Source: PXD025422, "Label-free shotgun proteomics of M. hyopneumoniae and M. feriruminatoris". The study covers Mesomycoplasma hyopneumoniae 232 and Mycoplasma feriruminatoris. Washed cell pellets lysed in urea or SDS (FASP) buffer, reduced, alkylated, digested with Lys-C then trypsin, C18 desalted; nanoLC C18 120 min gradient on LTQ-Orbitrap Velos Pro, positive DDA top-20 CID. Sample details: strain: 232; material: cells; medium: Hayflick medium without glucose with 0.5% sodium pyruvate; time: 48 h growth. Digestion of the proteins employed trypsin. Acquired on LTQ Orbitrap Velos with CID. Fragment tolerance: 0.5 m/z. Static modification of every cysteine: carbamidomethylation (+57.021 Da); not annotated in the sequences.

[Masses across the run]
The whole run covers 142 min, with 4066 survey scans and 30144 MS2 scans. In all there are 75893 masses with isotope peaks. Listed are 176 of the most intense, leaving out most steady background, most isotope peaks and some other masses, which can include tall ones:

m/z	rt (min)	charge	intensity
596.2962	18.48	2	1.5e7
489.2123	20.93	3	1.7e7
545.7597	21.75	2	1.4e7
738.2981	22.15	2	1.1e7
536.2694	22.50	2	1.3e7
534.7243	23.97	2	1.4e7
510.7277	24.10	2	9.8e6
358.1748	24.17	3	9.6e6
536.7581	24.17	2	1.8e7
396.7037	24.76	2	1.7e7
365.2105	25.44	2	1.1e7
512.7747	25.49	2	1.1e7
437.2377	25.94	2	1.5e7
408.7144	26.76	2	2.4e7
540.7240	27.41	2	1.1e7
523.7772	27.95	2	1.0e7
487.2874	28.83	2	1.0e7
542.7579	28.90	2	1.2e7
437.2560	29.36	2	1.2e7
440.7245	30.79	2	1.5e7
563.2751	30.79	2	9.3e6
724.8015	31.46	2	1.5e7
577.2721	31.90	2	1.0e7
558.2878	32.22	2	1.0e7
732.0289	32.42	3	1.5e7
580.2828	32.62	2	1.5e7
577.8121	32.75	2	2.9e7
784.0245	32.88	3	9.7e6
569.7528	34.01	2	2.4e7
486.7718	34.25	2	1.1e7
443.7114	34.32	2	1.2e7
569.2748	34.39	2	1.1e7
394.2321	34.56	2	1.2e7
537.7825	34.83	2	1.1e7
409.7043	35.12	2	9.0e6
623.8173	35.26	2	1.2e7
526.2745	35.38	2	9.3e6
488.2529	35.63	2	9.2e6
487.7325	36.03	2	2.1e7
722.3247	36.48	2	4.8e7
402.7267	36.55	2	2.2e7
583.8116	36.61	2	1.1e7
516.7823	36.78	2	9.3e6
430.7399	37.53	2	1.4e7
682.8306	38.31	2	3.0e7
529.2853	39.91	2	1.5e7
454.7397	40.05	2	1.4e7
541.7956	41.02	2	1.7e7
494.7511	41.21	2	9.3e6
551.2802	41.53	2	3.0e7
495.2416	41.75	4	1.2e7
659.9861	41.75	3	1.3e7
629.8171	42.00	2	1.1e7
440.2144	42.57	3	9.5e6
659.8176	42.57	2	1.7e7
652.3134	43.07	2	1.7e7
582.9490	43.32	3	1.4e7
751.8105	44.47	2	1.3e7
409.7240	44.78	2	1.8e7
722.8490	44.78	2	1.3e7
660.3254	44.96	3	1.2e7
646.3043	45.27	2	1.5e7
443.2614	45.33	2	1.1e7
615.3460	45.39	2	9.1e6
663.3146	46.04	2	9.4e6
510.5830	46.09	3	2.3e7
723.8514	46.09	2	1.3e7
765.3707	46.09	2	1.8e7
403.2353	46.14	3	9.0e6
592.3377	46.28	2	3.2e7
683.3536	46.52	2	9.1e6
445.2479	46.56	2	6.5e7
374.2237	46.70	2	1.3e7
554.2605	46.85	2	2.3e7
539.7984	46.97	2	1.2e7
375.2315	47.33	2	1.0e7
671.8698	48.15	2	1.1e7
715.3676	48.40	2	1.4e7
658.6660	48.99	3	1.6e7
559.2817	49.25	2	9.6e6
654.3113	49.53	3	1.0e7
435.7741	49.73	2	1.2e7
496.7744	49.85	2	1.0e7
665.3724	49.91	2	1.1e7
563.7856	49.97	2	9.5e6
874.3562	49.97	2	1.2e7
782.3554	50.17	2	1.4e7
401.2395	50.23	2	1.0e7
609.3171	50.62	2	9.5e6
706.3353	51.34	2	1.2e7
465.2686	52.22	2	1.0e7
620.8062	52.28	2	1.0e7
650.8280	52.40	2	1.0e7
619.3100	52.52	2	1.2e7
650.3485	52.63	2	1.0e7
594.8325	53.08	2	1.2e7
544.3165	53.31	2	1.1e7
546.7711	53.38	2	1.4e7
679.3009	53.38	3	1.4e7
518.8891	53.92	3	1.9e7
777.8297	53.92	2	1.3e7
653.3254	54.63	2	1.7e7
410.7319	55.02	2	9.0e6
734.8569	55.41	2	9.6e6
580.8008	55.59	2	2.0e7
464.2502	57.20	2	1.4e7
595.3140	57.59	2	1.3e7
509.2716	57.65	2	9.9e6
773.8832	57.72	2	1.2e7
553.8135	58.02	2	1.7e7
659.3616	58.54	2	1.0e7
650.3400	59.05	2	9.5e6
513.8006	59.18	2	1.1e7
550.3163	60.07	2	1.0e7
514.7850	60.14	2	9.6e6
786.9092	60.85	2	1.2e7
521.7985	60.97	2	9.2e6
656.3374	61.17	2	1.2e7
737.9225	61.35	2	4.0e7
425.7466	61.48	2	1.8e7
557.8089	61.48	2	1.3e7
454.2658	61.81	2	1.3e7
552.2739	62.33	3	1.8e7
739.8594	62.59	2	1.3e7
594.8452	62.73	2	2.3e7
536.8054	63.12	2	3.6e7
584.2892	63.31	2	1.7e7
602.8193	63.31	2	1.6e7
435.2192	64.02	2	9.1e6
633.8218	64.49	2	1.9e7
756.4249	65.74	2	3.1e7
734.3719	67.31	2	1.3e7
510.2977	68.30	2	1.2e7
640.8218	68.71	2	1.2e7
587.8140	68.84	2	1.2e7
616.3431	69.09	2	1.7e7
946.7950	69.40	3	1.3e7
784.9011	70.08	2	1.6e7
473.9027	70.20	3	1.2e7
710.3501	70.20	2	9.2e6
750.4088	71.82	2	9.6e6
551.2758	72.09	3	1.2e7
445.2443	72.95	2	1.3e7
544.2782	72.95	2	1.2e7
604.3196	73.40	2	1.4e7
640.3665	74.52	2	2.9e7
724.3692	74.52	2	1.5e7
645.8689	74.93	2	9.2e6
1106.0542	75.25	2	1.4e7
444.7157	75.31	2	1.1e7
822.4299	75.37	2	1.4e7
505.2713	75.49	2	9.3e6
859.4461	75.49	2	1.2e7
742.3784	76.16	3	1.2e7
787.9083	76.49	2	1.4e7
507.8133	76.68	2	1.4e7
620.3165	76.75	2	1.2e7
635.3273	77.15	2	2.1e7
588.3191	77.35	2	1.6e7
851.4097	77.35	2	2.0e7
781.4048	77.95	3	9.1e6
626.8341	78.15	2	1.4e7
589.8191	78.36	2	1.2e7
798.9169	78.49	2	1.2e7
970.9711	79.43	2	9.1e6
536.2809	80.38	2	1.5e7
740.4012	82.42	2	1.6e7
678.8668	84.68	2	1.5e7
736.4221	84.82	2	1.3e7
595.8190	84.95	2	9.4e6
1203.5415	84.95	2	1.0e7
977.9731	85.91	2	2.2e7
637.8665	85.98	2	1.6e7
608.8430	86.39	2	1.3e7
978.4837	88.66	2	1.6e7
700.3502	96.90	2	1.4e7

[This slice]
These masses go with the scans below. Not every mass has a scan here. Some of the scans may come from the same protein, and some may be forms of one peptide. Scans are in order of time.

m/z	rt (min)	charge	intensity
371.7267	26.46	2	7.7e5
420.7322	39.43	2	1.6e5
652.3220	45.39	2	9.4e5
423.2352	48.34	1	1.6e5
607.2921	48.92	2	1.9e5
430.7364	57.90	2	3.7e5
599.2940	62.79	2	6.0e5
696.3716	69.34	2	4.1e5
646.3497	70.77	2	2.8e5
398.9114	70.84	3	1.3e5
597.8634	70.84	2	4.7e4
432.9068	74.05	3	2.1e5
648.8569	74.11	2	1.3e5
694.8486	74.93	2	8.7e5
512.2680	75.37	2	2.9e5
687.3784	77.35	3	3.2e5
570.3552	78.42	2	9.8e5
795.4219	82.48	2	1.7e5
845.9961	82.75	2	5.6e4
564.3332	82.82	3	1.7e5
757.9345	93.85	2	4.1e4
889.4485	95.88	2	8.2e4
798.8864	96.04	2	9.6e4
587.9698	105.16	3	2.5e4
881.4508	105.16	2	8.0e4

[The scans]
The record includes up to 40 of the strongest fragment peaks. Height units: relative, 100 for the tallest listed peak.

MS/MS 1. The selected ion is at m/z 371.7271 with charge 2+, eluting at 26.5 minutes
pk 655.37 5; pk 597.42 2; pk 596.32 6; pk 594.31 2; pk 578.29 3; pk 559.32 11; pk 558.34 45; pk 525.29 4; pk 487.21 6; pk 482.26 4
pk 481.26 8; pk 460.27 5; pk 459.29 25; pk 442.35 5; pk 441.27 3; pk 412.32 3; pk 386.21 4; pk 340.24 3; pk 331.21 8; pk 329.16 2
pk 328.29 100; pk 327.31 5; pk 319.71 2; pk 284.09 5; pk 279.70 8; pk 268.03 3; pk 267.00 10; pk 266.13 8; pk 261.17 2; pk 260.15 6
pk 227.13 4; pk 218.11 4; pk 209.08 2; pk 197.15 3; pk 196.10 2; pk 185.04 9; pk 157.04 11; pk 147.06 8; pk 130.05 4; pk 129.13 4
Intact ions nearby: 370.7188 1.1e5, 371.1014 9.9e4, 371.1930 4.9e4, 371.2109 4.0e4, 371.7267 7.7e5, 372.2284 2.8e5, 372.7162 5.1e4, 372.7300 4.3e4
Candidates: {"SPVQIAK": "99%"}
What each peak is:
pk 655.37 5 <y6>; pk 597.42 2 <b6 M+1>; pk 596.32 6 <b6>; pk 594.31 2 <?>; pk 578.29 3 <b6-H2O>; pk 559.32 11 <y5 M+1>; pk 558.34 45 <y5>; pk 525.29 4 <b5>; pk 487.21 6 <?>; pk 482.26 4 <?>
pk 481.26 8 <?>; pk 460.27 5 <y4 M+1>; pk 459.29 25 <y4>; pk 442.35 5 <?>; pk 441.27 3 <y4-H2O>; pk 412.32 3 <b4>; pk 386.21 4 <?>; pk 340.24 3 <?>; pk 331.21 8 <y3>; pk 329.16 2 <?>
pk 328.29 100 <y6 2+>; pk 327.31 5 <?>; pk 319.71 2 <?>; pk 284.09 5 <b3>; pk 279.70 8 <y5 2+>; pk 268.03 3 <?>; pk 267.00 10 <?>; pk 266.13 8 <b3-H2O>; pk 261.17 2 <?>; pk 260.15 6 <?>
pk 227.13 4 <?>; pk 218.11 4 <y2>; pk 209.08 2 <?>; pk 197.15 3 <?>; pk 196.10 2 <?>; pk 185.04 9 <b2>; pk 157.04 11 <a2>; pk 147.06 8 <y1>; pk 130.05 4 <?>; pk 129.13 4 <y1-H2O>

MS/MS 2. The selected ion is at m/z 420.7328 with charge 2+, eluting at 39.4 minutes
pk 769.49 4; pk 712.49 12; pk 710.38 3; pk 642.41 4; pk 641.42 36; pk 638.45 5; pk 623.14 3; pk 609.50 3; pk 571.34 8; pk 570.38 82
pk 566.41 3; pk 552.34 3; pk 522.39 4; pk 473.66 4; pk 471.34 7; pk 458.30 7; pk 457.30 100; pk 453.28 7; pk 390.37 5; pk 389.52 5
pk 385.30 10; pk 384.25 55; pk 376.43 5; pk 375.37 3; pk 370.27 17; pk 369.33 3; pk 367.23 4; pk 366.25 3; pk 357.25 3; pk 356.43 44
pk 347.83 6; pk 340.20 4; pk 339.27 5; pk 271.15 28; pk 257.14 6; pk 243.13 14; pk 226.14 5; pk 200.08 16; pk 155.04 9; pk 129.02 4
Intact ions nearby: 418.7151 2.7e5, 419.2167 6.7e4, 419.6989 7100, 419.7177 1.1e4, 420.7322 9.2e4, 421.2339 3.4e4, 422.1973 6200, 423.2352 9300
Candidates: {"AGAALSITH": "99%"}
What each peak is:
pk 769.49 4 <y8>; pk 712.49 12 <y7>; pk 710.38 3 <?>; pk 642.41 4 <y6 M+1>; pk 641.42 36 <y6>; pk 638.45 5 <?>; pk 623.14 3 <?>; pk 609.50 3 <?>; pk 571.34 8 <y5 M+1>; pk 570.38 82 <y5>
pk 566.41 3 <b7-H2O>; pk 552.34 3 <y5-H2O>; pk 522.39 4 <?>; pk 473.66 4 <?>; pk 471.34 7 <b6>; pk 458.30 7 <y4 M+1>; pk 457.30 100 <y4>; pk 453.28 7 <b6-H2O>; pk 390.37 5 <?>; pk 389.52 5 <?>
pk 385.30 10 <?>; pk 384.25 55 <b5>; pk 376.43 5 <?>; pk 375.37 3 <?>; pk 370.27 17 <y3>; pk 369.33 3 <?>; pk 367.23 4 <?>; pk 366.25 3 <b5-H2O>; pk 357.25 3 <?>; pk 356.43 44 <?>
pk 347.83 6 <?>; pk 340.20 4 <?>; pk 339.27 5 <?>; pk 271.15 28 <b4>; pk 257.14 6 <y2>; pk 243.13 14 <a4>; pk 226.14 5 <?>; pk 200.08 16 <b3>; pk 155.04 9 <?>; pk 129.02 4 <b2>

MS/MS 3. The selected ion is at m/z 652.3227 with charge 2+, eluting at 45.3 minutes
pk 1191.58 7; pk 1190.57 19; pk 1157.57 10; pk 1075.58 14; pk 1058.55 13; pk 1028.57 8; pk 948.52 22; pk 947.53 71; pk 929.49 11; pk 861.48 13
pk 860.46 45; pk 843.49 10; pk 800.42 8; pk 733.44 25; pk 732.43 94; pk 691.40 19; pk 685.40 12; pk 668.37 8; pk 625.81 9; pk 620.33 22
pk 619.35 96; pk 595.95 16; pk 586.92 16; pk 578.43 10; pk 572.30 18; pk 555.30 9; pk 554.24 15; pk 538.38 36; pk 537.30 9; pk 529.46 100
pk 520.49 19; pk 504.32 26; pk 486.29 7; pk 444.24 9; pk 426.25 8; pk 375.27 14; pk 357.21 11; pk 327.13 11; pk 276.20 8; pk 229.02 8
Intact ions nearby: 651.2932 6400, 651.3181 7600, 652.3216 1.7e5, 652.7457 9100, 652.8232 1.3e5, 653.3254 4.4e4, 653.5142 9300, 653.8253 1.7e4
Candidates: {"IDQSQIDEVEK": "99%"}
What each peak is:
pk 1191.58 7 <y10 M+1>; pk 1190.57 19 <y10>; pk 1157.57 10 <b10>; pk 1075.58 14 <y9>; pk 1058.55 13 <y9-NH3>; pk 1028.57 8 <b9>; pk 948.52 22 <y8 M+1>; pk 947.53 71 <y8>; pk 929.49 11 <b8>; pk 861.48 13 <y7 M+1>
pk 860.46 45 <y7>; pk 843.49 10 <y7-NH3>; pk 800.42 8 <b7>; pk 733.44 25 <y6 M+1>; pk 732.43 94 <y6>; pk 691.40 19 <?>; pk 685.40 12 <b6>; pk 668.37 8 <b6-NH3>; pk 625.81 9 <?>; pk 620.33 22 <y5 M+1>
pk 619.35 96 <y5>; pk 595.95 16 <y10 2+>; pk 586.92 16 <y10-H2O 2+>; pk 578.43 10 <?>; pk 572.30 18 <b5>; pk 555.30 9 <?>; pk 554.24 15 <b5-H2O>; pk 538.38 36 <y9 2+>; pk 537.30 9 <?>; pk 529.46 100 <y9-H2O 2+>
pk 520.49 19 <?>; pk 504.32 26 <y4>; pk 486.29 7 <y4-H2O>; pk 444.24 9 <b4>; pk 426.25 8 <b4-H2O>; pk 375.27 14 <y3>; pk 357.21 11 <b3>; pk 327.13 11 <?>; pk 276.20 8 <y2>; pk 229.02 8 <b2>

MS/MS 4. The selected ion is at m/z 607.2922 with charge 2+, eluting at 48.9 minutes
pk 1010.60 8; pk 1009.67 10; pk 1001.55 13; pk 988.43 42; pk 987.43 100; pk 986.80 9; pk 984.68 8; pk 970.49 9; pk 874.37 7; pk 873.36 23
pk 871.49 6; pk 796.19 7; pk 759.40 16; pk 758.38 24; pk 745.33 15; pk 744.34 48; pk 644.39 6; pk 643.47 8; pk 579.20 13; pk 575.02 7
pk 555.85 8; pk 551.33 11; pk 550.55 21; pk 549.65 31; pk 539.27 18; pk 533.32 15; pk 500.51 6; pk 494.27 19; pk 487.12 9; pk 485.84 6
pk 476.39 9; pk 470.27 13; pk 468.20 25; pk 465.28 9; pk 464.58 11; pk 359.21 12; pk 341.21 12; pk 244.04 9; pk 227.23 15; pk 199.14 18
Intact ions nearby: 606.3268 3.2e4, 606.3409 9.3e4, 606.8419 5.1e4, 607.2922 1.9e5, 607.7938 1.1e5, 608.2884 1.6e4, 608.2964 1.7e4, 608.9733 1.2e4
Candidates: {"LINEFESM(+15.99)SK": "99%"}
What each peak is:
pk 1010.60 8 <?>; pk 1009.67 10 <?>; pk 1001.55 13 <?>; pk 988.43 42 <y8 M+1>; pk 987.43 100 <y8>; pk 986.80 9 <?>; pk 984.68 8 <?>; pk 970.49 9 <?>; pk 874.37 7 <y7 M+1>; pk 873.36 23 <y7>
pk 871.49 6 <?>; pk 796.19 7 <?>; pk 759.40 16 <?>; pk 758.38 24 <?>; pk 745.33 15 <y6 M+1>; pk 744.34 48 <y6>; pk 644.39 6 <?>; pk 643.47 8 <?>; pk 579.20 13 <y5-H2O>; pk 575.02 7 <?>
pk 555.85 8 <?>; pk 551.33 11 <?>; pk 550.55 21 <?>; pk 549.65 31 <?>; pk 539.27 18 <?>; pk 533.32 15 <?>; pk 500.51 6 <?>; pk 494.27 19 <y8 2+>; pk 487.12 9 <?>; pk 485.84 6 <?>
pk 476.39 9 <?>; pk 470.27 13 <b4>; pk 468.20 25 <y4>; pk 465.28 9 <?>; pk 464.58 11 <?>; pk 359.21 12 <?>; pk 341.21 12 <b3>; pk 244.04 9 <?>; pk 227.23 15 <b2>; pk 199.14 18 <a2>

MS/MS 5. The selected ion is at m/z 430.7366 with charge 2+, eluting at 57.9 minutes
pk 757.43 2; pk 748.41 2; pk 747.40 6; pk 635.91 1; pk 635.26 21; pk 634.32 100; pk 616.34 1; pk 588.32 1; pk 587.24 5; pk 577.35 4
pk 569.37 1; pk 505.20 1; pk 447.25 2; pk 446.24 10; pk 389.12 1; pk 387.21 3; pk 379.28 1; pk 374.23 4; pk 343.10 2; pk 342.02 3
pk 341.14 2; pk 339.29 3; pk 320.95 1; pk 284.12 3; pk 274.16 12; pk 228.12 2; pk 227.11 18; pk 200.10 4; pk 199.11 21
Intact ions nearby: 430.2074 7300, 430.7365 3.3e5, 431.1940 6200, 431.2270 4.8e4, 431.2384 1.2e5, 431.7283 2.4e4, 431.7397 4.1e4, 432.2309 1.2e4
Candidates: {"ILGMGDVR": "99%"}
What each peak is:
pk 757.43 2 <?>; pk 748.41 2 <y7 M+1>; pk 747.40 6 <y7>; pk 635.91 1 <?>; pk 635.26 21 <y6 M+1>; pk 634.32 100 <y6>; pk 616.34 1 <?>; pk 588.32 1 <b6 M+1>; pk 587.24 5 <b6>; pk 577.35 4 <y5>
pk 569.37 1 <?>; pk 505.20 1 <?>; pk 447.25 2 <y4 M+1>; pk 446.24 10 <y4>; pk 389.12 1 <?>; pk 387.21 3 <a4>; pk 379.28 1 <?>; pk 374.23 4 <y7 2+>; pk 343.10 2 <?>; pk 342.02 3 <?>
pk 341.14 2 <?>; pk 339.29 3 <?>; pk 320.95 1 <?>; pk 284.12 3 <b3>; pk 274.16 12 <y2>; pk 228.12 2 <?>; pk 227.11 18 <b2>; pk 200.10 4 <?>; pk 199.11 21 <a2>

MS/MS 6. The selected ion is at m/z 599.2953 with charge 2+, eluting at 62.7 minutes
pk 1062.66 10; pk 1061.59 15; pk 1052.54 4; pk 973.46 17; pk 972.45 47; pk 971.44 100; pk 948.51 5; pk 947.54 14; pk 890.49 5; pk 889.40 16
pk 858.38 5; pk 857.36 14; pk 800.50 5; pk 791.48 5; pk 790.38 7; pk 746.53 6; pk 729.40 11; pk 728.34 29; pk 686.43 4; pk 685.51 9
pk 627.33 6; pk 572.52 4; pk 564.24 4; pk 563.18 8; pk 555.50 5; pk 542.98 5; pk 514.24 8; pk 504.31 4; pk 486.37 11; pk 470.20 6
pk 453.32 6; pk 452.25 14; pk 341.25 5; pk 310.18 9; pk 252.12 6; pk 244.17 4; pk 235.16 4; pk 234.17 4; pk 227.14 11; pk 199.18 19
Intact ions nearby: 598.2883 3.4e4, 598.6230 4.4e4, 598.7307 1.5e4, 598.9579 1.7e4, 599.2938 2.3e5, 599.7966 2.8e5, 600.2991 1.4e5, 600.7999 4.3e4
Against scan 4, this peptide measures about 15.99 Da lighter. The peaks in common include that scan's b2, b3 and b4. Moved by the same mass, divided by the ion's charge: scan 4's y6 to 728.34, y7 to 857.36, y8 to 971.44, y8 2+ to 486.37.
Candidates: {"LINEFESMSK": "99%"}
What each peak is:
pk 1062.66 10 <?>; pk 1061.59 15 <?>; pk 1052.54 4 <?>; pk 973.46 17 <?>; pk 972.45 47 <y8 M+1>; pk 971.44 100 <y8>; pk 948.51 5 <b8-NH3 M+1>; pk 947.54 14 <b8-NH3>; pk 890.49 5 <?>; pk 889.40 16 <?>
pk 858.38 5 <y7 M+1>; pk 857.36 14 <y7>; pk 800.50 5 <?>; pk 791.48 5 <?>; pk 790.38 7 <?>; pk 746.53 6 <b6>; pk 729.40 11 <?>; pk 728.34 29 <y6>; pk 686.43 4 <?>; pk 685.51 9 <?>
pk 627.33 6 <?>; pk 572.52 4 <?>; pk 564.24 4 <?>; pk 563.18 8 <y5-H2O>; pk 555.50 5 <?>; pk 542.98 5 <y9 2+>; pk 514.24 8 <?>; pk 504.31 4 <?>; pk 486.37 11 <y8 2+>; pk 470.20 6 <b4>
pk 453.32 6 <?>; pk 452.25 14 <y4 or b4-H2O>; pk 341.25 5 <b3>; pk 310.18 9 <?>; pk 252.12 6 <?>; pk 244.17 4 <?>; pk 235.16 4 <?>; pk 234.17 4 <y2>; pk 227.14 11 <b2>; pk 199.18 19 <a2>

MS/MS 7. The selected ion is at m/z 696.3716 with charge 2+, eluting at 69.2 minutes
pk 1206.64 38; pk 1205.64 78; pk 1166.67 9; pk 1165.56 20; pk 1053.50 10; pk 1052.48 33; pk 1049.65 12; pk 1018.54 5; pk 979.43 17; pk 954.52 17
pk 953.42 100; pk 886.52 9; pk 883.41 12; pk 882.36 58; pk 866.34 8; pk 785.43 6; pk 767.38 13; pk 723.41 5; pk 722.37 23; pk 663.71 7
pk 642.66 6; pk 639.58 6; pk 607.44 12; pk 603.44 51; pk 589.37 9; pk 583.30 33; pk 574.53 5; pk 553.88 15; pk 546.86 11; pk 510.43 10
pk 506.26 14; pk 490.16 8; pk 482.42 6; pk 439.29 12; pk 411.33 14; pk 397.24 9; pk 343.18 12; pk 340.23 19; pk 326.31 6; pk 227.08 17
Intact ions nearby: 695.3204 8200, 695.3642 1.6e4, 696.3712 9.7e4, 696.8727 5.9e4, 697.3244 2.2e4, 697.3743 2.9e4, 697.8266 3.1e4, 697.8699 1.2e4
Candidates: {"ILLVACDTYRPA": "99%"}
What each peak is:
pk 1206.64 38 <b10 M+1>; pk 1205.64 78 <b10>; pk 1166.67 9 <y10 M+1>; pk 1165.56 20 <y10>; pk 1053.50 10 <y9 M+1>; pk 1052.48 33 <y9>; pk 1049.65 12 <b9>; pk 1018.54 5 <?>; pk 979.43 17 <?>; pk 954.52 17 <y8 M+1>
pk 953.42 100 <y8>; pk 886.52 9 <b8>; pk 883.41 12 <y7 M+1>; pk 882.36 58 <y7>; pk 866.34 8 <?>; pk 785.43 6 <b7>; pk 767.38 13 <b7-H2O>; pk 723.41 5 <y6 M+1>; pk 722.37 23 <y6>; pk 663.71 7 <?>
pk 642.66 6 <?>; pk 639.58 6 <?>; pk 607.44 12 <y5>; pk 603.44 51 <b10 2+>; pk 589.37 9 <y5-H2O>; pk 583.30 33 <y10 2+>; pk 574.53 5 <y10-H2O 2+>; pk 553.88 15 <?>; pk 546.86 11 <?>; pk 510.43 10 <b5>
pk 506.26 14 <y4>; pk 490.16 8 <?>; pk 482.42 6 <a5>; pk 439.29 12 <b4>; pk 411.33 14 <a4>; pk 397.24 9 <?>; pk 343.18 12 <y3>; pk 340.23 19 <b3>; pk 326.31 6 <y3-NH3>; pk 227.08 17 <b2>

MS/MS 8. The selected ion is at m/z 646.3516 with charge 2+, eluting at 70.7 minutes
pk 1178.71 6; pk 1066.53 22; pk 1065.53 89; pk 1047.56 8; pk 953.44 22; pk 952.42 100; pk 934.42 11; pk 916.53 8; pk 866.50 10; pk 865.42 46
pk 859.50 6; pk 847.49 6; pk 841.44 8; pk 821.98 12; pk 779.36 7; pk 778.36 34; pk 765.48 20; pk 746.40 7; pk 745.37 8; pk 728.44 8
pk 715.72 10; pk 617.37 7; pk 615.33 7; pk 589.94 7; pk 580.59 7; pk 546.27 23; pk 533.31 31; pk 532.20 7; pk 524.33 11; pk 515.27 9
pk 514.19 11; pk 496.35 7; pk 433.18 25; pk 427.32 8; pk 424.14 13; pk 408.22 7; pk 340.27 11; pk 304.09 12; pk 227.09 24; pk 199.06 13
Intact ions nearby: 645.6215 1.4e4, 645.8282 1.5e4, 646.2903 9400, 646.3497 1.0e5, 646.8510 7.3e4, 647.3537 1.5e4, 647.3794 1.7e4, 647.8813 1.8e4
Candidates: {"ILISSMTIEER": "99%"}
What each peak is:
pk 1178.71 6 <y10>; pk 1066.53 22 <y9 M+1>; pk 1065.53 89 <y9>; pk 1047.56 8 <y9-H2O>; pk 953.44 22 <y8 M+1>; pk 952.42 100 <y8>; pk 934.42 11 <y8-H2O>; pk 916.53 8 <?>; pk 866.50 10 <y7 M+1>; pk 865.42 46 <y7>
pk 859.50 6 <b8>; pk 847.49 6 <y7-H2O>; pk 841.44 8 <b8-H2O>; pk 821.98 12 <?>; pk 779.36 7 <y6 M+1>; pk 778.36 34 <y6>; pk 765.48 20 <?>; pk 746.40 7 <b7>; pk 745.37 8 <?>; pk 728.44 8 <b7-H2O>
pk 715.72 10 <?>; pk 617.37 7 <a6>; pk 615.33 7 <?>; pk 589.94 7 <y10 2+>; pk 580.59 7 <?>; pk 546.27 23 <y4>; pk 533.31 31 <y9 2+>; pk 532.20 7 <?>; pk 524.33 11 <y9-H2O 2+>; pk 515.27 9 <?>
pk 514.19 11 <b5>; pk 496.35 7 <b5-H2O>; pk 433.18 25 <y3>; pk 427.32 8 <b4>; pk 424.14 13 <y7-H2O 2+>; pk 408.22 7 <?>; pk 340.27 11 <b3>; pk 304.09 12 <y2>; pk 227.09 24 <b2>; pk 199.06 13 <a2>

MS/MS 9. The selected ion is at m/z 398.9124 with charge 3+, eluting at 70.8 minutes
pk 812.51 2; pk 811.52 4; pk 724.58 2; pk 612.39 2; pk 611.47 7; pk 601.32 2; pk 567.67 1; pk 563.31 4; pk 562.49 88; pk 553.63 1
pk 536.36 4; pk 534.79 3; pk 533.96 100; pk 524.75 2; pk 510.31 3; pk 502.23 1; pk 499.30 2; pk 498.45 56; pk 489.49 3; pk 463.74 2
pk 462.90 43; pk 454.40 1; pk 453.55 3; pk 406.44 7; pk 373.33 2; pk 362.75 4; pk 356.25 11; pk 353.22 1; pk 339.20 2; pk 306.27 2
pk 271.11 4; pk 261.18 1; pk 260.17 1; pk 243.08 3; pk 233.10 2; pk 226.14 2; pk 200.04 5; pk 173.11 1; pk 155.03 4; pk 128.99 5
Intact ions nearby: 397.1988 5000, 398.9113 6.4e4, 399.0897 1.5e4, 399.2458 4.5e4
Against scan 2, the neutral mass is about 354.26 Da heavier. The peaks in common include scan 2's b2, b3 and b4. Moved by the same mass: scan 2's y2 to 611.47 (y5 here), y4 to 811.52 (y7 here).
Candidates: {"AGAALSITHLLK": "99%"}
What each peak is:
pk 812.51 2 <y7 M+1>; pk 811.52 4 <y7>; pk 724.58 2 <?>; pk 612.39 2 <y5 M+1>; pk 611.47 7 <y5>; pk 601.32 2 <?>; pk 567.67 1 <?>; pk 563.31 4 <?>; pk 562.49 88 <y11 2+>; pk 553.63 1 <?>
pk 536.36 4 <?>; pk 534.79 3 <?>; pk 533.96 100 <y10 2+>; pk 524.75 2 <?>; pk 510.31 3 <y4>; pk 502.23 1 <?>; pk 499.30 2 <?>; pk 498.45 56 <y9 2+>; pk 489.49 3 <y9-H2O 2+>; pk 463.74 2 <?>
pk 462.90 43 <y8 2+>; pk 454.40 1 <?>; pk 453.55 3 <?>; pk 406.44 7 <y7 2+>; pk 373.33 2 <y3>; pk 362.75 4 <y6 2+>; pk 356.25 11 <?>; pk 353.22 1 <?>; pk 339.20 2 <?>; pk 306.27 2 <?>
pk 271.11 4 <b4>; pk 261.18 1 <?>; pk 260.17 1 <?>; pk 243.08 3 <?>; pk 233.10 2 <?>; pk 226.14 2 <?>; pk 200.04 5 <b3>; pk 173.11 1 <?>; pk 155.03 4 <?>; pk 128.99 5 <b2>

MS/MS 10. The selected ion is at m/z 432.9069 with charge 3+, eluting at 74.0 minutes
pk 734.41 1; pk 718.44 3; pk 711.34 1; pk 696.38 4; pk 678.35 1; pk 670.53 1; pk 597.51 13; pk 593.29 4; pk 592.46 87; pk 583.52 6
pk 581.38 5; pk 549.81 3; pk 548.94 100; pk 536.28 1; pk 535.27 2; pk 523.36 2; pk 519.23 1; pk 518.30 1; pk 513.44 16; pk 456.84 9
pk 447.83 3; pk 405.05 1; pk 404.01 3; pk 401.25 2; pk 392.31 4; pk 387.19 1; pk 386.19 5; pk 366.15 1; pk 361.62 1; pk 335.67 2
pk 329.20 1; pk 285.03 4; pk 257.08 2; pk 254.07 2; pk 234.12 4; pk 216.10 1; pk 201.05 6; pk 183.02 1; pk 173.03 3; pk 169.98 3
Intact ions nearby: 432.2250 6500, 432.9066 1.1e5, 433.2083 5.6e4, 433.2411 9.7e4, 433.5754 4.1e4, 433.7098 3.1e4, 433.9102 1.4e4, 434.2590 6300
Candidates: {"ISALELFHPNR": "99%"}
What each peak is:
pk 734.41 1 <?>; pk 718.44 3 <?>; pk 711.34 1 <?>; pk 696.38 4 <?>; pk 678.35 1 <?>; pk 670.53 1 <?>; pk 597.51 13 <?>; pk 593.29 4 <?>; pk 592.46 87 <y10 2+>; pk 583.52 6 <?>
pk 581.38 5 <?>; pk 549.81 3 <?>; pk 548.94 100 <y9 2+>; pk 536.28 1 <?>; pk 535.27 2 <?>; pk 523.36 2 <?>; pk 519.23 1 <?>; pk 518.30 1 <?>; pk 513.44 16 <y8 2+>; pk 456.84 9 <y7 2+>
pk 447.83 3 <?>; pk 405.05 1 <?>; pk 404.01 3 <?>; pk 401.25 2 <?>; pk 392.31 4 <y6 2+>; pk 387.19 1 <y3 M+1>; pk 386.19 5 <y3>; pk 366.15 1 <?>; pk 361.62 1 <?>; pk 335.67 2 <?>
pk 329.20 1 <?>; pk 285.03 4 <?>; pk 257.08 2 <?>; pk 254.07 2 <?>; pk 234.12 4 <?>; pk 216.10 1 <?>; pk 201.05 6 <b2>; pk 183.02 1 <?>; pk 173.03 3 <a2>; pk 169.98 3 <?>

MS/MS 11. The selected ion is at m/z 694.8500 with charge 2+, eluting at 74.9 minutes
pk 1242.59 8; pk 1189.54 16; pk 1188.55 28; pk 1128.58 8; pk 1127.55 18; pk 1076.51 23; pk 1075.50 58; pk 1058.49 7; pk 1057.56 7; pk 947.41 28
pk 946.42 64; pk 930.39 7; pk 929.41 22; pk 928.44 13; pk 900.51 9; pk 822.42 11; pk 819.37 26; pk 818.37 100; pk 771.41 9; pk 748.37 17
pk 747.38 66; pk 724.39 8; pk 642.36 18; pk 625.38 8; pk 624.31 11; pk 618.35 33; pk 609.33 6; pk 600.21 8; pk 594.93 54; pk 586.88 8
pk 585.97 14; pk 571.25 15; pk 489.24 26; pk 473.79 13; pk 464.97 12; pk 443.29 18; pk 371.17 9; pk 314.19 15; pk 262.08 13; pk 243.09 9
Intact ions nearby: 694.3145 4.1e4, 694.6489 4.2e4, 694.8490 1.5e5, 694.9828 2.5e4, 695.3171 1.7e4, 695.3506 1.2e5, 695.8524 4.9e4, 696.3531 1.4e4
Candidates: {"SLLEQAEENIDK": "99%"}
What each peak is:
pk 1242.59 8 <b11>; pk 1189.54 16 <y10 M+1>; pk 1188.55 28 <y10>; pk 1128.58 8 <b10 M+1>; pk 1127.55 18 <b10>; pk 1076.51 23 <y9 M+1>; pk 1075.50 58 <y9>; pk 1058.49 7 <?>; pk 1057.56 7 <y9-H2O>; pk 947.41 28 <y8 M+1>
pk 946.42 64 <y8>; pk 930.39 7 <y8-NH3 M+1>; pk 929.41 22 <y8-NH3>; pk 928.44 13 <y8-H2O>; pk 900.51 9 <b8>; pk 822.42 11 <?>; pk 819.37 26 <y7 M+1>; pk 818.37 100 <y7>; pk 771.41 9 <b7>; pk 748.37 17 <y6 M+1>
pk 747.38 66 <y6>; pk 724.39 8 <?>; pk 642.36 18 <b6>; pk 625.38 8 <?>; pk 624.31 11 <b6-H2O>; pk 618.35 33 <y5>; pk 609.33 6 <?>; pk 600.21 8 <y5-H2O>; pk 594.93 54 <y10 2+>; pk 586.88 8 <?>
pk 585.97 14 <y10-H2O 2+>; pk 571.25 15 <b5>; pk 489.24 26 <y4>; pk 473.79 13 <y8 2+>; pk 464.97 12 <?>; pk 443.29 18 <b4>; pk 371.17 9 <?>; pk 314.19 15 <b3>; pk 262.08 13 <y2>; pk 243.09 9 <?>

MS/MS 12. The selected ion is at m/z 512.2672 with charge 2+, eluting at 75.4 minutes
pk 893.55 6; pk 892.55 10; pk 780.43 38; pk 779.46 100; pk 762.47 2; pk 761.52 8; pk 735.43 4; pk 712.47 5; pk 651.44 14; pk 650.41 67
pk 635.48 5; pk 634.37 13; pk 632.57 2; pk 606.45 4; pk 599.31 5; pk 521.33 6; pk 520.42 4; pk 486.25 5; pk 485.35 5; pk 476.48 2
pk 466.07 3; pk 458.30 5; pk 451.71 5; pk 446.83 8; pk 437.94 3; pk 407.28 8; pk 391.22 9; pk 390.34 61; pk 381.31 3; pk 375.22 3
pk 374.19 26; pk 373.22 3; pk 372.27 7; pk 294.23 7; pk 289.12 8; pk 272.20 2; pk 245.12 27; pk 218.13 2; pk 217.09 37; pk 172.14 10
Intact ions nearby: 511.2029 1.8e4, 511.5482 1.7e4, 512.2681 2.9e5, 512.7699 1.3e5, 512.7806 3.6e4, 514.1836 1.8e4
Candidates: {"MLEFLTNR": "99%"}
What each peak is:
pk 893.55 6 <y7 M+1>; pk 892.55 10 <y7>; pk 780.43 38 <y6 M+1>; pk 779.46 100 <y6>; pk 762.47 2 <?>; pk 761.52 8 <y6-H2O>; pk 735.43 4 <b6>; pk 712.47 5 <?>; pk 651.44 14 <y5 M+1>; pk 650.41 67 <y5>
pk 635.48 5 <b5 M+1>; pk 634.37 13 <b5>; pk 632.57 2 <?>; pk 606.45 4 <a5>; pk 599.31 5 <?>; pk 521.33 6 <b4>; pk 520.42 4 <?>; pk 486.25 5 <y4-NH3>; pk 485.35 5 <y4-H2O>; pk 476.48 2 <?>
pk 466.07 3 <?>; pk 458.30 5 <?>; pk 451.71 5 <?>; pk 446.83 8 <y7 2+>; pk 437.94 3 <?>; pk 407.28 8 <?>; pk 391.22 9 <y3 M+1>; pk 390.34 61 <y3>; pk 381.31 3 <?>; pk 375.22 3 <b3 M+1>
pk 374.19 26 <b3>; pk 373.22 3 <?>; pk 372.27 7 <y3-H2O>; pk 294.23 7 <?>; pk 289.12 8 <y2>; pk 272.20 2 <y2-NH3>; pk 245.12 27 <b2>; pk 218.13 2 <?>; pk 217.09 37 <a2>; pk 172.14 10 <?>

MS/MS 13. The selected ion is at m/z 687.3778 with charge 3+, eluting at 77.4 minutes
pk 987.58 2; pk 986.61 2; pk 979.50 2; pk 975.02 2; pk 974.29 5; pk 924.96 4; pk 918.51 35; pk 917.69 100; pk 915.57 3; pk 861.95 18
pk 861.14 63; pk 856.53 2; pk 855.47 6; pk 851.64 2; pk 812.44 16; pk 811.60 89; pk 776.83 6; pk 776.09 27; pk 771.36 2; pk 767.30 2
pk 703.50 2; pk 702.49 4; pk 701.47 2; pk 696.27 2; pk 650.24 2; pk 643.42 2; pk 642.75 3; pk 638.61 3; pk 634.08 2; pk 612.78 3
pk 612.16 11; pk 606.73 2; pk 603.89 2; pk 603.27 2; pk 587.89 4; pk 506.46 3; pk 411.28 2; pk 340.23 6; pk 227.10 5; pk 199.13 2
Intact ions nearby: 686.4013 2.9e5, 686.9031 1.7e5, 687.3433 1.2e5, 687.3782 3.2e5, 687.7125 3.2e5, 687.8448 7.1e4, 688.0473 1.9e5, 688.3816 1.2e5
Compared with scan 7, the neutral mass is about 668.38 Da heavier. Shared peaks include scan 7's b2 and b3. Shifted by that mass, divided by the ion's charge: scan 7's y10 2+ to 917.69 (y16 2+ here).
Candidates: {"ILLVACDTYRPAAIDQLK": "99%"}
What each peak is:
pk 987.58 2 <?>; pk 986.61 2 <?>; pk 979.50 2 <?>; pk 975.02 2 <?>; pk 974.29 5 <y17 2+>; pk 924.96 4 <?>; pk 918.51 35 <?>; pk 917.69 100 <y16 2+>; pk 915.57 3 <?>; pk 861.95 18 <?>
pk 861.14 63 <y15 2+>; pk 856.53 2 <y8 M+1>; pk 855.47 6 <y8>; pk 851.64 2 <?>; pk 812.44 16 <?>; pk 811.60 89 <y14 2+>; pk 776.83 6 <?>; pk 776.09 27 <y13 2+>; pk 771.36 2 <?>; pk 767.30 2 <?>
pk 703.50 2 <?>; pk 702.49 4 <?>; pk 701.47 2 <?>; pk 696.27 2 <?>; pk 650.24 2 <?>; pk 643.42 2 <?>; pk 642.75 3 <?>; pk 638.61 3 <y11 2+>; pk 634.08 2 <?>; pk 612.78 3 <?>
pk 612.16 11 <y16 3+>; pk 606.73 2 <?>; pk 603.89 2 <?>; pk 603.27 2 <?>; pk 587.89 4 <y10 2+>; pk 506.46 3 <y9 2+>; pk 411.28 2 <a4>; pk 340.23 6 <b3>; pk 227.10 5 <b2>; pk 199.13 2 <?>

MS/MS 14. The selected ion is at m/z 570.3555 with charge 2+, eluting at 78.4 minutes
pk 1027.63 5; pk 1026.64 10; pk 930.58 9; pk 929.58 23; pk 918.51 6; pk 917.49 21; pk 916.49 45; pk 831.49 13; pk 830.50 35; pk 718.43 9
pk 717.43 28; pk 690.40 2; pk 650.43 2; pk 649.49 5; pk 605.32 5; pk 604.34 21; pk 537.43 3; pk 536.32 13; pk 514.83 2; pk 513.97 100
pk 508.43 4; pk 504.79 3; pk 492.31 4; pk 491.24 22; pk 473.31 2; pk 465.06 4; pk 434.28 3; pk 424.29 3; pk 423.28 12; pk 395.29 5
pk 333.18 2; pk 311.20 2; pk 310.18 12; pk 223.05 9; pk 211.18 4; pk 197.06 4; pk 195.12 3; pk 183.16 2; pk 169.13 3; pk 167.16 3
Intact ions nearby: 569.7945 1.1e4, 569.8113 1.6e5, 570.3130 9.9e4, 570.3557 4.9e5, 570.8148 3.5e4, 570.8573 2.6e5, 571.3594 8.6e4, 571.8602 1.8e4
Candidates: {"IPVLLLGTGEK": "99%"}
What each peak is:
pk 1027.63 5 <y10 M+1>; pk 1026.64 10 <y10>; pk 930.58 9 <y9 M+1>; pk 929.58 23 <y9>; pk 918.51 6 <?>; pk 917.49 21 <?>; pk 916.49 45 <?>; pk 831.49 13 <y8 M+1>; pk 830.50 35 <y8>; pk 718.43 9 <y7 M+1>
pk 717.43 28 <y7>; pk 690.40 2 <?>; pk 650.43 2 <b6 M+1>; pk 649.49 5 <b6>; pk 605.32 5 <y6 M+1>; pk 604.34 21 <y6>; pk 537.43 3 <b5 M+1>; pk 536.32 13 <b5>; pk 514.83 2 <?>; pk 513.97 100 <y10 2+>
pk 508.43 4 <a5>; pk 504.79 3 <y10-H2O 2+>; pk 492.31 4 <y5 M+1>; pk 491.24 22 <y5>; pk 473.31 2 <y5-H2O>; pk 465.06 4 <?>; pk 434.28 3 <y4>; pk 424.29 3 <b4 M+1>; pk 423.28 12 <b4>; pk 395.29 5 <a4>
pk 333.18 2 <y3>; pk 311.20 2 <?>; pk 310.18 12 <b3>; pk 223.05 9 <?>; pk 211.18 4 <b2>; pk 197.06 4 <?>; pk 195.12 3 <?>; pk 183.16 2 <a2>; pk 169.13 3 <?>; pk 167.16 3 <?>

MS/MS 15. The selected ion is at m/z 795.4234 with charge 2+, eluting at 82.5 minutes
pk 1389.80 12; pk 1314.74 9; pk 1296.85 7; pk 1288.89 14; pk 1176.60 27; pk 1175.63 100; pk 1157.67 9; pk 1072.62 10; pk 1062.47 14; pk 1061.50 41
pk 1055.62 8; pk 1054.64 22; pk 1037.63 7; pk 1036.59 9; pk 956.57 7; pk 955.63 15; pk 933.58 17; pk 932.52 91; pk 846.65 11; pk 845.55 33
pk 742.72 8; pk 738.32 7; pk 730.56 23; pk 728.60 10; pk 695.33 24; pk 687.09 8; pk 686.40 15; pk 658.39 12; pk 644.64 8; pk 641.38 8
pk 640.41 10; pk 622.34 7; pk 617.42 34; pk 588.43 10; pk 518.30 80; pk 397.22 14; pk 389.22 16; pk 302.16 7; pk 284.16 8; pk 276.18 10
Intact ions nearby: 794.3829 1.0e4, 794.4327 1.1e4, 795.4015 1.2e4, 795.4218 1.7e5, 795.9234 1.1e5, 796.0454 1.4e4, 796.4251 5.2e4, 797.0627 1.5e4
Candidates: {"SLTINESDLVEITR": "50%", "SITINESDLVEITR": "50%"}
Leucine and isoleucine cannot be told apart here.
What each peak is under the best match:
pk 1389.80 12 <y12>; pk 1314.74 9 <b12>; pk 1296.85 7 <b12-H2O>; pk 1288.89 14 <y11>; pk 1176.60 27 <y10 M+1>; pk 1175.63 100 <y10>; pk 1157.67 9 <y10-H2O>; pk 1072.62 10 <b10>; pk 1062.47 14 <y9 M+1>; pk 1061.50 41 <y9>
pk 1055.62 8 <?>; pk 1054.64 22 <b10-H2O>; pk 1037.63 7 <?>; pk 1036.59 9 <?>; pk 956.57 7 <?>; pk 955.63 15 <b9-H2O>; pk 933.58 17 <y8 M+1>; pk 932.52 91 <y8>; pk 846.65 11 <y7 M+1>; pk 845.55 33 <y7>
pk 742.72 8 <?>; pk 738.32 7 <?>; pk 730.56 23 <y6>; pk 728.60 10 <?>; pk 695.33 24 <y12 2+>; pk 687.09 8 <?>; pk 686.40 15 <y12-H2O 2+>; pk 658.39 12 <b6>; pk 644.64 8 <?>; pk 641.38 8 <?>
pk 640.41 10 <b6-H2O>; pk 622.34 7 <?>; pk 617.42 34 <y5>; pk 588.43 10 <y10 2+>; pk 518.30 80 <y4>; pk 397.22 14 <b4-H2O>; pk 389.22 16 <y3>; pk 302.16 7 <b3>; pk 284.16 8 <b3-H2O>; pk 276.18 10 <y2>

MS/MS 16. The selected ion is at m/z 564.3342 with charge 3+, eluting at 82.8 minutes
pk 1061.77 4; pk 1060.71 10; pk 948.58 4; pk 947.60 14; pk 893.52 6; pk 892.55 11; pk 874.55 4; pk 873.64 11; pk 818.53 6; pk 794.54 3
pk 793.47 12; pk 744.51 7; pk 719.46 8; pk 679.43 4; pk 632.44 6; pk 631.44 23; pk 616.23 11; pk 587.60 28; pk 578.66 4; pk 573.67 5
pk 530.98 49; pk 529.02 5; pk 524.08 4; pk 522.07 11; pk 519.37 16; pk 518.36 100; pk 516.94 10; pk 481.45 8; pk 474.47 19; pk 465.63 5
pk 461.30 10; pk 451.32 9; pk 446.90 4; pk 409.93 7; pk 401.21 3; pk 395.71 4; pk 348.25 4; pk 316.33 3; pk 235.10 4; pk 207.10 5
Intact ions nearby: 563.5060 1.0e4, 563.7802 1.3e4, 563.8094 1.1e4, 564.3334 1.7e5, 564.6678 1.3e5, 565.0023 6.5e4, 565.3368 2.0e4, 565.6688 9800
Candidates: {"ILHQNLVEILGINSK": "99%"}
What each peak is:
pk 1061.77 4 <b9 M+1>; pk 1060.71 10 <b9>; pk 948.58 4 <b8 M+1>; pk 947.60 14 <b8>; pk 893.52 6 <?>; pk 892.55 11 <?>; pk 874.55 4 <y8 M+1>; pk 873.64 11 <y8>; pk 818.53 6 <b7>; pk 794.54 3 <?>
pk 793.47 12 <?>; pk 744.51 7 <y7>; pk 719.46 8 <b6>; pk 679.43 4 <?>; pk 632.44 6 <y6 M+1>; pk 631.44 23 <y6>; pk 616.23 11 <b11 2+>; pk 587.60 28 <b10 2+>; pk 578.66 4 <?>; pk 573.67 5 <?>
pk 530.98 49 <b9 2+>; pk 529.02 5 <?>; pk 524.08 4 <?>; pk 522.07 11 <b9-H2O 2+>; pk 519.37 16 <y5 M+1>; pk 518.36 100 <y5>; pk 516.94 10 <?>; pk 481.45 8 <?>; pk 474.47 19 <b8 2+>; pk 465.63 5 <?>
pk 461.30 10 <y4>; pk 451.32 9 <?>; pk 446.90 4 <?>; pk 409.93 7 <b7 2+>; pk 401.21 3 <?>; pk 395.71 4 <?>; pk 348.25 4 <y3>; pk 316.33 3 <y6 2+>; pk 235.10 4 <?>; pk 207.10 5 <?>

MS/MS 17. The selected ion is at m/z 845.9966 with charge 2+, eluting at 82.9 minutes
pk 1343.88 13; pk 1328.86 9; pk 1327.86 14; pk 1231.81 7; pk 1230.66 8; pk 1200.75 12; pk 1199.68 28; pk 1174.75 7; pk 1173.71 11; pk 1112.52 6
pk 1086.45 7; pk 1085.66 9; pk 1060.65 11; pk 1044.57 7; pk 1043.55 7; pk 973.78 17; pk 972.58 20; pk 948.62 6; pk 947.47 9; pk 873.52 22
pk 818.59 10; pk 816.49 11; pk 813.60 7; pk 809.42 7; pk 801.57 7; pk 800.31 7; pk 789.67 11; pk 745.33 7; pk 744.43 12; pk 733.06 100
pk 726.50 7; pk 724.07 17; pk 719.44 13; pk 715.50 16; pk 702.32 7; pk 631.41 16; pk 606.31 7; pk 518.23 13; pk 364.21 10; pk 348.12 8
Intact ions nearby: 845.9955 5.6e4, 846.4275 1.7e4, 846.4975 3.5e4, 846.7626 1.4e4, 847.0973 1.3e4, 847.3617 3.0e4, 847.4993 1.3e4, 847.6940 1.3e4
The same neutral mass as scan 16, at another charge and at about the same time. Recurring here: that scan's b7, b8, b9, y3, y5, y6, y7 and y8.
Candidates: {"ILHQNLVEILGINSK": "99%"}
What each peak is:
pk 1343.88 13 <b12>; pk 1328.86 9 <y12 M+1>; pk 1327.86 14 <y12>; pk 1231.81 7 <b11 M+1>; pk 1230.66 8 <b11>; pk 1200.75 12 <y11 M+1>; pk 1199.68 28 <y11>; pk 1174.75 7 <b10 M+1>; pk 1173.71 11 <b10>; pk 1112.52 6 <?>
pk 1086.45 7 <?>; pk 1085.66 9 <y10>; pk 1060.65 11 <b9>; pk 1044.57 7 <?>; pk 1043.55 7 <b9-NH3>; pk 973.78 17 <?>; pk 972.58 20 <y9>; pk 948.62 6 <b8 M+1>; pk 947.47 9 <b8>; pk 873.52 22 <y8>
pk 818.59 10 <b7>; pk 816.49 11 <?>; pk 813.60 7 <?>; pk 809.42 7 <?>; pk 801.57 7 <b7-NH3>; pk 800.31 7 <?>; pk 789.67 11 <y14 2+>; pk 745.33 7 <y7 M+1>; pk 744.43 12 <y7>; pk 733.06 100 <y13 2+>
pk 726.50 7 <y7-H2O>; pk 724.07 17 <y13-H2O 2+>; pk 719.44 13 <b6>; pk 715.50 16 <?>; pk 702.32 7 <b6-NH3>; pk 631.41 16 <y6>; pk 606.31 7 <b5>; pk 518.23 13 <y5>; pk 364.21 10 <b3>; pk 348.12 8 <y3>

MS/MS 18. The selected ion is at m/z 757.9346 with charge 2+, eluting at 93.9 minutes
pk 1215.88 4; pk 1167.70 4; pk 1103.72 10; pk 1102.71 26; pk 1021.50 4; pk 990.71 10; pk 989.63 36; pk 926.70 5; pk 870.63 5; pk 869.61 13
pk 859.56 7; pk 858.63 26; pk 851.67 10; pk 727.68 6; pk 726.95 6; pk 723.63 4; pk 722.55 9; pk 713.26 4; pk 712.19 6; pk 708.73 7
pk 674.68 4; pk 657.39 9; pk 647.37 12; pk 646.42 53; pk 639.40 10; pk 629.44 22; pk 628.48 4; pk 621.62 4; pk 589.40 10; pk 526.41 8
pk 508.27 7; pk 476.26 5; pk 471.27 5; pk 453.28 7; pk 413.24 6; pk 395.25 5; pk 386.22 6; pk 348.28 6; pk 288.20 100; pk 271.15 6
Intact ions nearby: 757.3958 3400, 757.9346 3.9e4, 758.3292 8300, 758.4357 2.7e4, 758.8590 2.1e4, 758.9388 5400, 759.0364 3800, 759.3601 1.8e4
Candidates: {"TPTIIMLVGLQGSGK": "99%"}
What each peak is:
pk 1215.88 4 <y12>; pk 1167.70 4 <b11>; pk 1103.72 10 <y11 M+1>; pk 1102.71 26 <y11>; pk 1021.50 4 <?>; pk 990.71 10 <y10 M+1>; pk 989.63 36 <y10>; pk 926.70 5 <b9>; pk 870.63 5 <b8 M+1>; pk 869.61 13 <b8>
pk 859.56 7 <y9 M+1>; pk 858.63 26 <y9>; pk 851.67 10 <b8-H2O>; pk 727.68 6 <?>; pk 726.95 6 <?>; pk 723.63 4 <?>; pk 722.55 9 <?>; pk 713.26 4 <?>; pk 712.19 6 <?>; pk 708.73 7 <?>
pk 674.68 4 <?>; pk 657.39 9 <b6>; pk 647.37 12 <y7 M+1>; pk 646.42 53 <y7>; pk 639.40 10 <b6-H2O>; pk 629.44 22 <a6 or y7-NH3>; pk 628.48 4 <y7-H2O>; pk 621.62 4 <?>; pk 589.40 10 <y6>; pk 526.41 8 <b5>
pk 508.27 7 <b5-H2O>; pk 476.26 5 <y5>; pk 471.27 5 <?>; pk 453.28 7 <?>; pk 413.24 6 <b4>; pk 395.25 5 <b4-H2O>; pk 386.22 6 <?>; pk 348.28 6 <y4>; pk 288.20 100 <?>; pk 271.15 6 <?>

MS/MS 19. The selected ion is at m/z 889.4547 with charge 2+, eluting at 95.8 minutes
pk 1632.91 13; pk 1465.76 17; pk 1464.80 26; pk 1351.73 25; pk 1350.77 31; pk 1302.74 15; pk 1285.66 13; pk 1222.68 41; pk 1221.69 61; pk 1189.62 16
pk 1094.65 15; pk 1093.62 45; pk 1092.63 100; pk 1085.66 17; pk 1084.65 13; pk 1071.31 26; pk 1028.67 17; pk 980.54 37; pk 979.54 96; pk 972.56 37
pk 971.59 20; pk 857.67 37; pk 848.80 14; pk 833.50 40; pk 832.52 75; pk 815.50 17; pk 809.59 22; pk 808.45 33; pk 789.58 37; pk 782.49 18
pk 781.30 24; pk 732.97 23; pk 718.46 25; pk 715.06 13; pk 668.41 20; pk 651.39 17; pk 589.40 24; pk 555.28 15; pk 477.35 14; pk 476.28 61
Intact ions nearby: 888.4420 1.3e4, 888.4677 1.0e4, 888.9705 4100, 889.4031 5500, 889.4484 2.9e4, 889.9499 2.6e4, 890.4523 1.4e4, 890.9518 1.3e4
Candidates: {"LSINEELM(+15.99)NELSEIK": "90%"}
What each peak is:
pk 1632.91 13 <?>; pk 1465.76 17 <y12 M+1>; pk 1464.80 26 <y12>; pk 1351.73 25 <y11 M+1>; pk 1350.77 31 <y11>; pk 1302.74 15 <b11>; pk 1285.66 13 <b11-NH3>; pk 1222.68 41 <y10 M+1>; pk 1221.69 61 <y10>; pk 1189.62 16 <b10>
pk 1094.65 15 <?>; pk 1093.62 45 <y9 M+1>; pk 1092.63 100 <y9>; pk 1085.66 17 <?>; pk 1084.65 13 <?>; pk 1071.31 26 <?>; pk 1028.67 17 <?>; pk 980.54 37 <y8 M+1>; pk 979.54 96 <y8>; pk 972.56 37 <?>
pk 971.59 20 <?>; pk 857.67 37 <?>; pk 848.80 14 <?>; pk 833.50 40 <y7 M+1>; pk 832.52 75 <y7>; pk 815.50 17 <y7-NH3>; pk 809.59 22 <?>; pk 808.45 33 <?>; pk 789.58 37 <y13 2+>; pk 782.49 18 <?>
pk 781.30 24 <?>; pk 732.97 23 <y12 2+>; pk 718.46 25 <y6>; pk 715.06 13 <?>; pk 668.41 20 <b6-H2O>; pk 651.39 17 <?>; pk 589.40 24 <y5>; pk 555.28 15 <?>; pk 477.35 14 <y4 M+1>; pk 476.28 61 <y4>

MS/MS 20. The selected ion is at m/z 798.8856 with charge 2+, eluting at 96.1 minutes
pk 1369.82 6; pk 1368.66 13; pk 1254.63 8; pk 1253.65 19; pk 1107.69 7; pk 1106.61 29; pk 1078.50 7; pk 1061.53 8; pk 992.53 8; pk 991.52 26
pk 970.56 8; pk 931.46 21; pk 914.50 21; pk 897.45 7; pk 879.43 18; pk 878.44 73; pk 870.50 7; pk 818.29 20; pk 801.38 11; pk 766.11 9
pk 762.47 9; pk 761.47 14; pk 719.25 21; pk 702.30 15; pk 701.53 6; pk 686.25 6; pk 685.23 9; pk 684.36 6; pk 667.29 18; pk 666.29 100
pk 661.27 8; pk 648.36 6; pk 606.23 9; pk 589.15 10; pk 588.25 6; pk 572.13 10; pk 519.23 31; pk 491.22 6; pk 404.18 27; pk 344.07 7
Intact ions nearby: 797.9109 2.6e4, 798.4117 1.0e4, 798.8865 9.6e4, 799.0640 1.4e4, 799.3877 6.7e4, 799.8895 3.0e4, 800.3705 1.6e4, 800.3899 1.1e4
Candidates: {"NNDFDLVIFDTAGR": "99%"}
What each peak is:
pk 1369.82 6 <y12 M+1>; pk 1368.66 13 <y12>; pk 1254.63 8 <y11 M+1>; pk 1253.65 19 <y11>; pk 1107.69 7 <y10 M+1>; pk 1106.61 29 <y10>; pk 1078.50 7 <b9>; pk 1061.53 8 <b9-NH3>; pk 992.53 8 <y9 M+1>; pk 991.52 26 <y9>
pk 970.56 8 <?>; pk 931.46 21 <b8>; pk 914.50 21 <b8-NH3>; pk 897.45 7 <?>; pk 879.43 18 <y8 M+1>; pk 878.44 73 <y8>; pk 870.50 7 <?>; pk 818.29 20 <b7>; pk 801.38 11 <b7-NH3>; pk 766.11 9 <?>
pk 762.47 9 <?>; pk 761.47 14 <y7-H2O>; pk 719.25 21 <b6>; pk 702.30 15 <b6-NH3>; pk 701.53 6 <?>; pk 686.25 6 <?>; pk 685.23 9 <?>; pk 684.36 6 <?>; pk 667.29 18 <y6 M+1>; pk 666.29 100 <y6>
pk 661.27 8 <?>; pk 648.36 6 <y6-H2O>; pk 606.23 9 <b5>; pk 589.15 10 <b5-NH3>; pk 588.25 6 <b5-H2O>; pk 572.13 10 <?>; pk 519.23 31 <y5>; pk 491.22 6 <b4>; pk 404.18 27 <y4>; pk 344.07 7 <b3>

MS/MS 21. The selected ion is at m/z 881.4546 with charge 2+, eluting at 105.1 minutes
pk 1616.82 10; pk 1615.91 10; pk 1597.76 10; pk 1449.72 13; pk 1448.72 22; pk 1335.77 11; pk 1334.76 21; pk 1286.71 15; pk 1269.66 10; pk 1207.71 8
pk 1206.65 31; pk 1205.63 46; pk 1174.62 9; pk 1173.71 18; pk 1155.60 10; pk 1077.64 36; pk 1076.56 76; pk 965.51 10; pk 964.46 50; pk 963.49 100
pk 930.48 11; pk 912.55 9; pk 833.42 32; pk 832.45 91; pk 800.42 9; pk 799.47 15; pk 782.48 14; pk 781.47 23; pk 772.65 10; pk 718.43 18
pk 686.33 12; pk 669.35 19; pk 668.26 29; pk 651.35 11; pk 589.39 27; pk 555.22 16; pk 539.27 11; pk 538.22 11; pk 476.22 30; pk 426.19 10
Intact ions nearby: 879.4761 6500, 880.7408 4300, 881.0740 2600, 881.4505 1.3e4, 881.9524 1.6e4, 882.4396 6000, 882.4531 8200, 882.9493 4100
Compared with scan 19, this peptide measures about 16.00 Da lighter. Shared peaks include scan 19's y4, y5, y6 and y7. Moved by the same mass: that scan's b10 to 1173.71, b11 to 1286.71, y8 to 963.49, y9 to 1076.56, y10 to 1205.63.
Candidates: {"LSINEELMNELSEIK": "99%"}
What each peak is:
pk 1616.82 10 <b14 M+1>; pk 1615.91 10 <b14>; pk 1597.76 10 <b14-H2O>; pk 1449.72 13 <y12 M+1>; pk 1448.72 22 <y12>; pk 1335.77 11 <y11 M+1>; pk 1334.76 21 <y11>; pk 1286.71 15 <b11>; pk 1269.66 10 <b11-NH3>; pk 1207.71 8 <?>
pk 1206.65 31 <y10 M+1>; pk 1205.63 46 <y10>; pk 1174.62 9 <b10 M+1>; pk 1173.71 18 <b10>; pk 1155.60 10 <b10-H2O>; pk 1077.64 36 <y9 M+1>; pk 1076.56 76 <y9>; pk 965.51 10 <?>; pk 964.46 50 <y8 M+1>; pk 963.49 100 <y8>
pk 930.48 11 <b8>; pk 912.55 9 <b8-H2O>; pk 833.42 32 <y7 M+1>; pk 832.45 91 <y7>; pk 800.42 9 <b7 M+1>; pk 799.47 15 <b7>; pk 782.48 14 <?>; pk 781.47 23 <b7-H2O or y13 2+>; pk 772.65 10 <y13-H2O 2+>; pk 718.43 18 <y6>
pk 686.33 12 <b6>; pk 669.35 19 <?>; pk 668.26 29 <b6-H2O>; pk 651.35 11 <?>; pk 589.39 27 <y5>; pk 555.22 16 <?>; pk 539.27 11 <b5-H2O>; pk 538.22 11 <?>; pk 476.22 30 <y4>; pk 426.19 10 <?>

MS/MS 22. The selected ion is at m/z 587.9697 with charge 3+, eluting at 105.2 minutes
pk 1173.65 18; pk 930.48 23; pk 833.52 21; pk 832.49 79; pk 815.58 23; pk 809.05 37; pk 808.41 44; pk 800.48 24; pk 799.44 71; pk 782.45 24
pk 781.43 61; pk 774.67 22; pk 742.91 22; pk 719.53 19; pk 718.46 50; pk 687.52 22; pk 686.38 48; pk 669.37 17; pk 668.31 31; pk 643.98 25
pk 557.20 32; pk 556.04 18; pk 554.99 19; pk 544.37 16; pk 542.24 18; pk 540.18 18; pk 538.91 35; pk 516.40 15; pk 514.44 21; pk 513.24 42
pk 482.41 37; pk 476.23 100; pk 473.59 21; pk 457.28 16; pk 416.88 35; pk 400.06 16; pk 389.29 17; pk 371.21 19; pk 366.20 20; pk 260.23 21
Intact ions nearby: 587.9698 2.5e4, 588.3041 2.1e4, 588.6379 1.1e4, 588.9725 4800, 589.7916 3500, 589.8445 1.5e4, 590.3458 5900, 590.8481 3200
Same neutral mass as scan 21, at another charge and at about the same time. Recurring here: that scan's b6, b7, b8, b10, y4, y6 and y7.
Candidates: {"LSINEELMNELSEIK": "99%"}
What each peak is:
pk 1173.65 18 <b10>; pk 930.48 23 <b8>; pk 833.52 21 <y7 M+1>; pk 832.49 79 <y7>; pk 815.58 23 <?>; pk 809.05 37 <?>; pk 808.41 44 <b14 2+>; pk 800.48 24 <b7 M+1>; pk 799.44 71 <b7>; pk 782.45 24 <?>
pk 781.43 61 <y13 2+>; pk 774.67 22 <?>; pk 742.91 22 <b13-H2O 2+>; pk 719.53 19 <y6 M+1>; pk 718.46 50 <y6>; pk 687.52 22 <?>; pk 686.38 48 <b6>; pk 669.37 17 <?>; pk 668.31 31 <y11 2+ or b6-H2O>; pk 643.98 25 <b11 2+>
pk 557.20 32 <b5>; pk 556.04 18 <?>; pk 554.99 19 <?>; pk 544.37 16 <?>; pk 542.24 18 <?>; pk 540.18 18 <?>; pk 538.91 35 <y9 2+>; pk 516.40 15 <?>; pk 514.44 21 <?>; pk 513.24 42 <?>
pk 482.41 37 <y8 2+>; pk 476.23 100 <y4>; pk 473.59 21 <?>; pk 457.28 16 <?>; pk 416.88 35 <y7 2+>; pk 400.06 16 <b7 2+>; pk 389.29 17 <y3>; pk 371.21 19 <y3-H2O>; pk 366.20 20 <?>; pk 260.23 21 <y2>

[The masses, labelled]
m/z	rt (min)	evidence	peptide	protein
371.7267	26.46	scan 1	SPVQIAK	ffh
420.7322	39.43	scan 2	AGAALSITH	ffh
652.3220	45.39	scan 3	IDQSQIDEVEK	ffh
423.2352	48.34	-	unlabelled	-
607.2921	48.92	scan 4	LINEFESM(+15.99)SK	ffh
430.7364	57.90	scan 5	ILGMGDVR	ffh
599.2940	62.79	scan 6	LINEFESMSK	ffh
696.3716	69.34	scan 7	ILLVACDTYRPA	ffh
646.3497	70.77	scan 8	ILISSMTIEER	ffh
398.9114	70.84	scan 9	AGAALSITHLLK	ffh
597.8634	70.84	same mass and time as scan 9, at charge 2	AGAALSITHLLK	ffh
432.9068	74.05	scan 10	ISALELFHPNR	ffh
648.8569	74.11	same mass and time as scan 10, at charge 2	ISALELFHPNR	ffh
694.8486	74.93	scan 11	SLLEQAEENIDK	ffh
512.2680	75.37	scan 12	MLEFLTNR	ffh
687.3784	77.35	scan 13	ILLVACDTYRPAAIDQLK	ffh
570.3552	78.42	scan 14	IPVLLLGTGEK	ffh
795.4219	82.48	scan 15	SLTINESDLVEITR (I or L uncertain)	ffh
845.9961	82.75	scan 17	ILHQNLVEILGINSK	ffh
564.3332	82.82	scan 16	ILHQNLVEILGINSK	ffh
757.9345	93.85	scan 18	TPTIIMLVGLQGSGK	ffh
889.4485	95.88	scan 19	LSINEELM(+15.99)NELSEIK	ffh
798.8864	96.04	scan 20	NNDFDLVIFDTAGR	ffh
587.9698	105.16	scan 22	LSINEELMNELSEIK	ffh
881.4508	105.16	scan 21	LSINEELMNELSEIK	ffh

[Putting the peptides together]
- Scans 1, 2, 3, 4, 5, 6, 7, 8, 9, 10, 11, 12, 13, 14, 15, 16, 17, 18, 19, 20, 21 and 22: 18 peptides of Signal recognition particle protein (ffh, Q601Z1, Mesomycoplasma hyopneumoniae). These scans cover residues 1-8, 19-32, 77-91, 98-112, 132-149, 165-171, 179-207, 254-287, 292-311, 358-368, 375-385 and 414-423 of its 440 residues.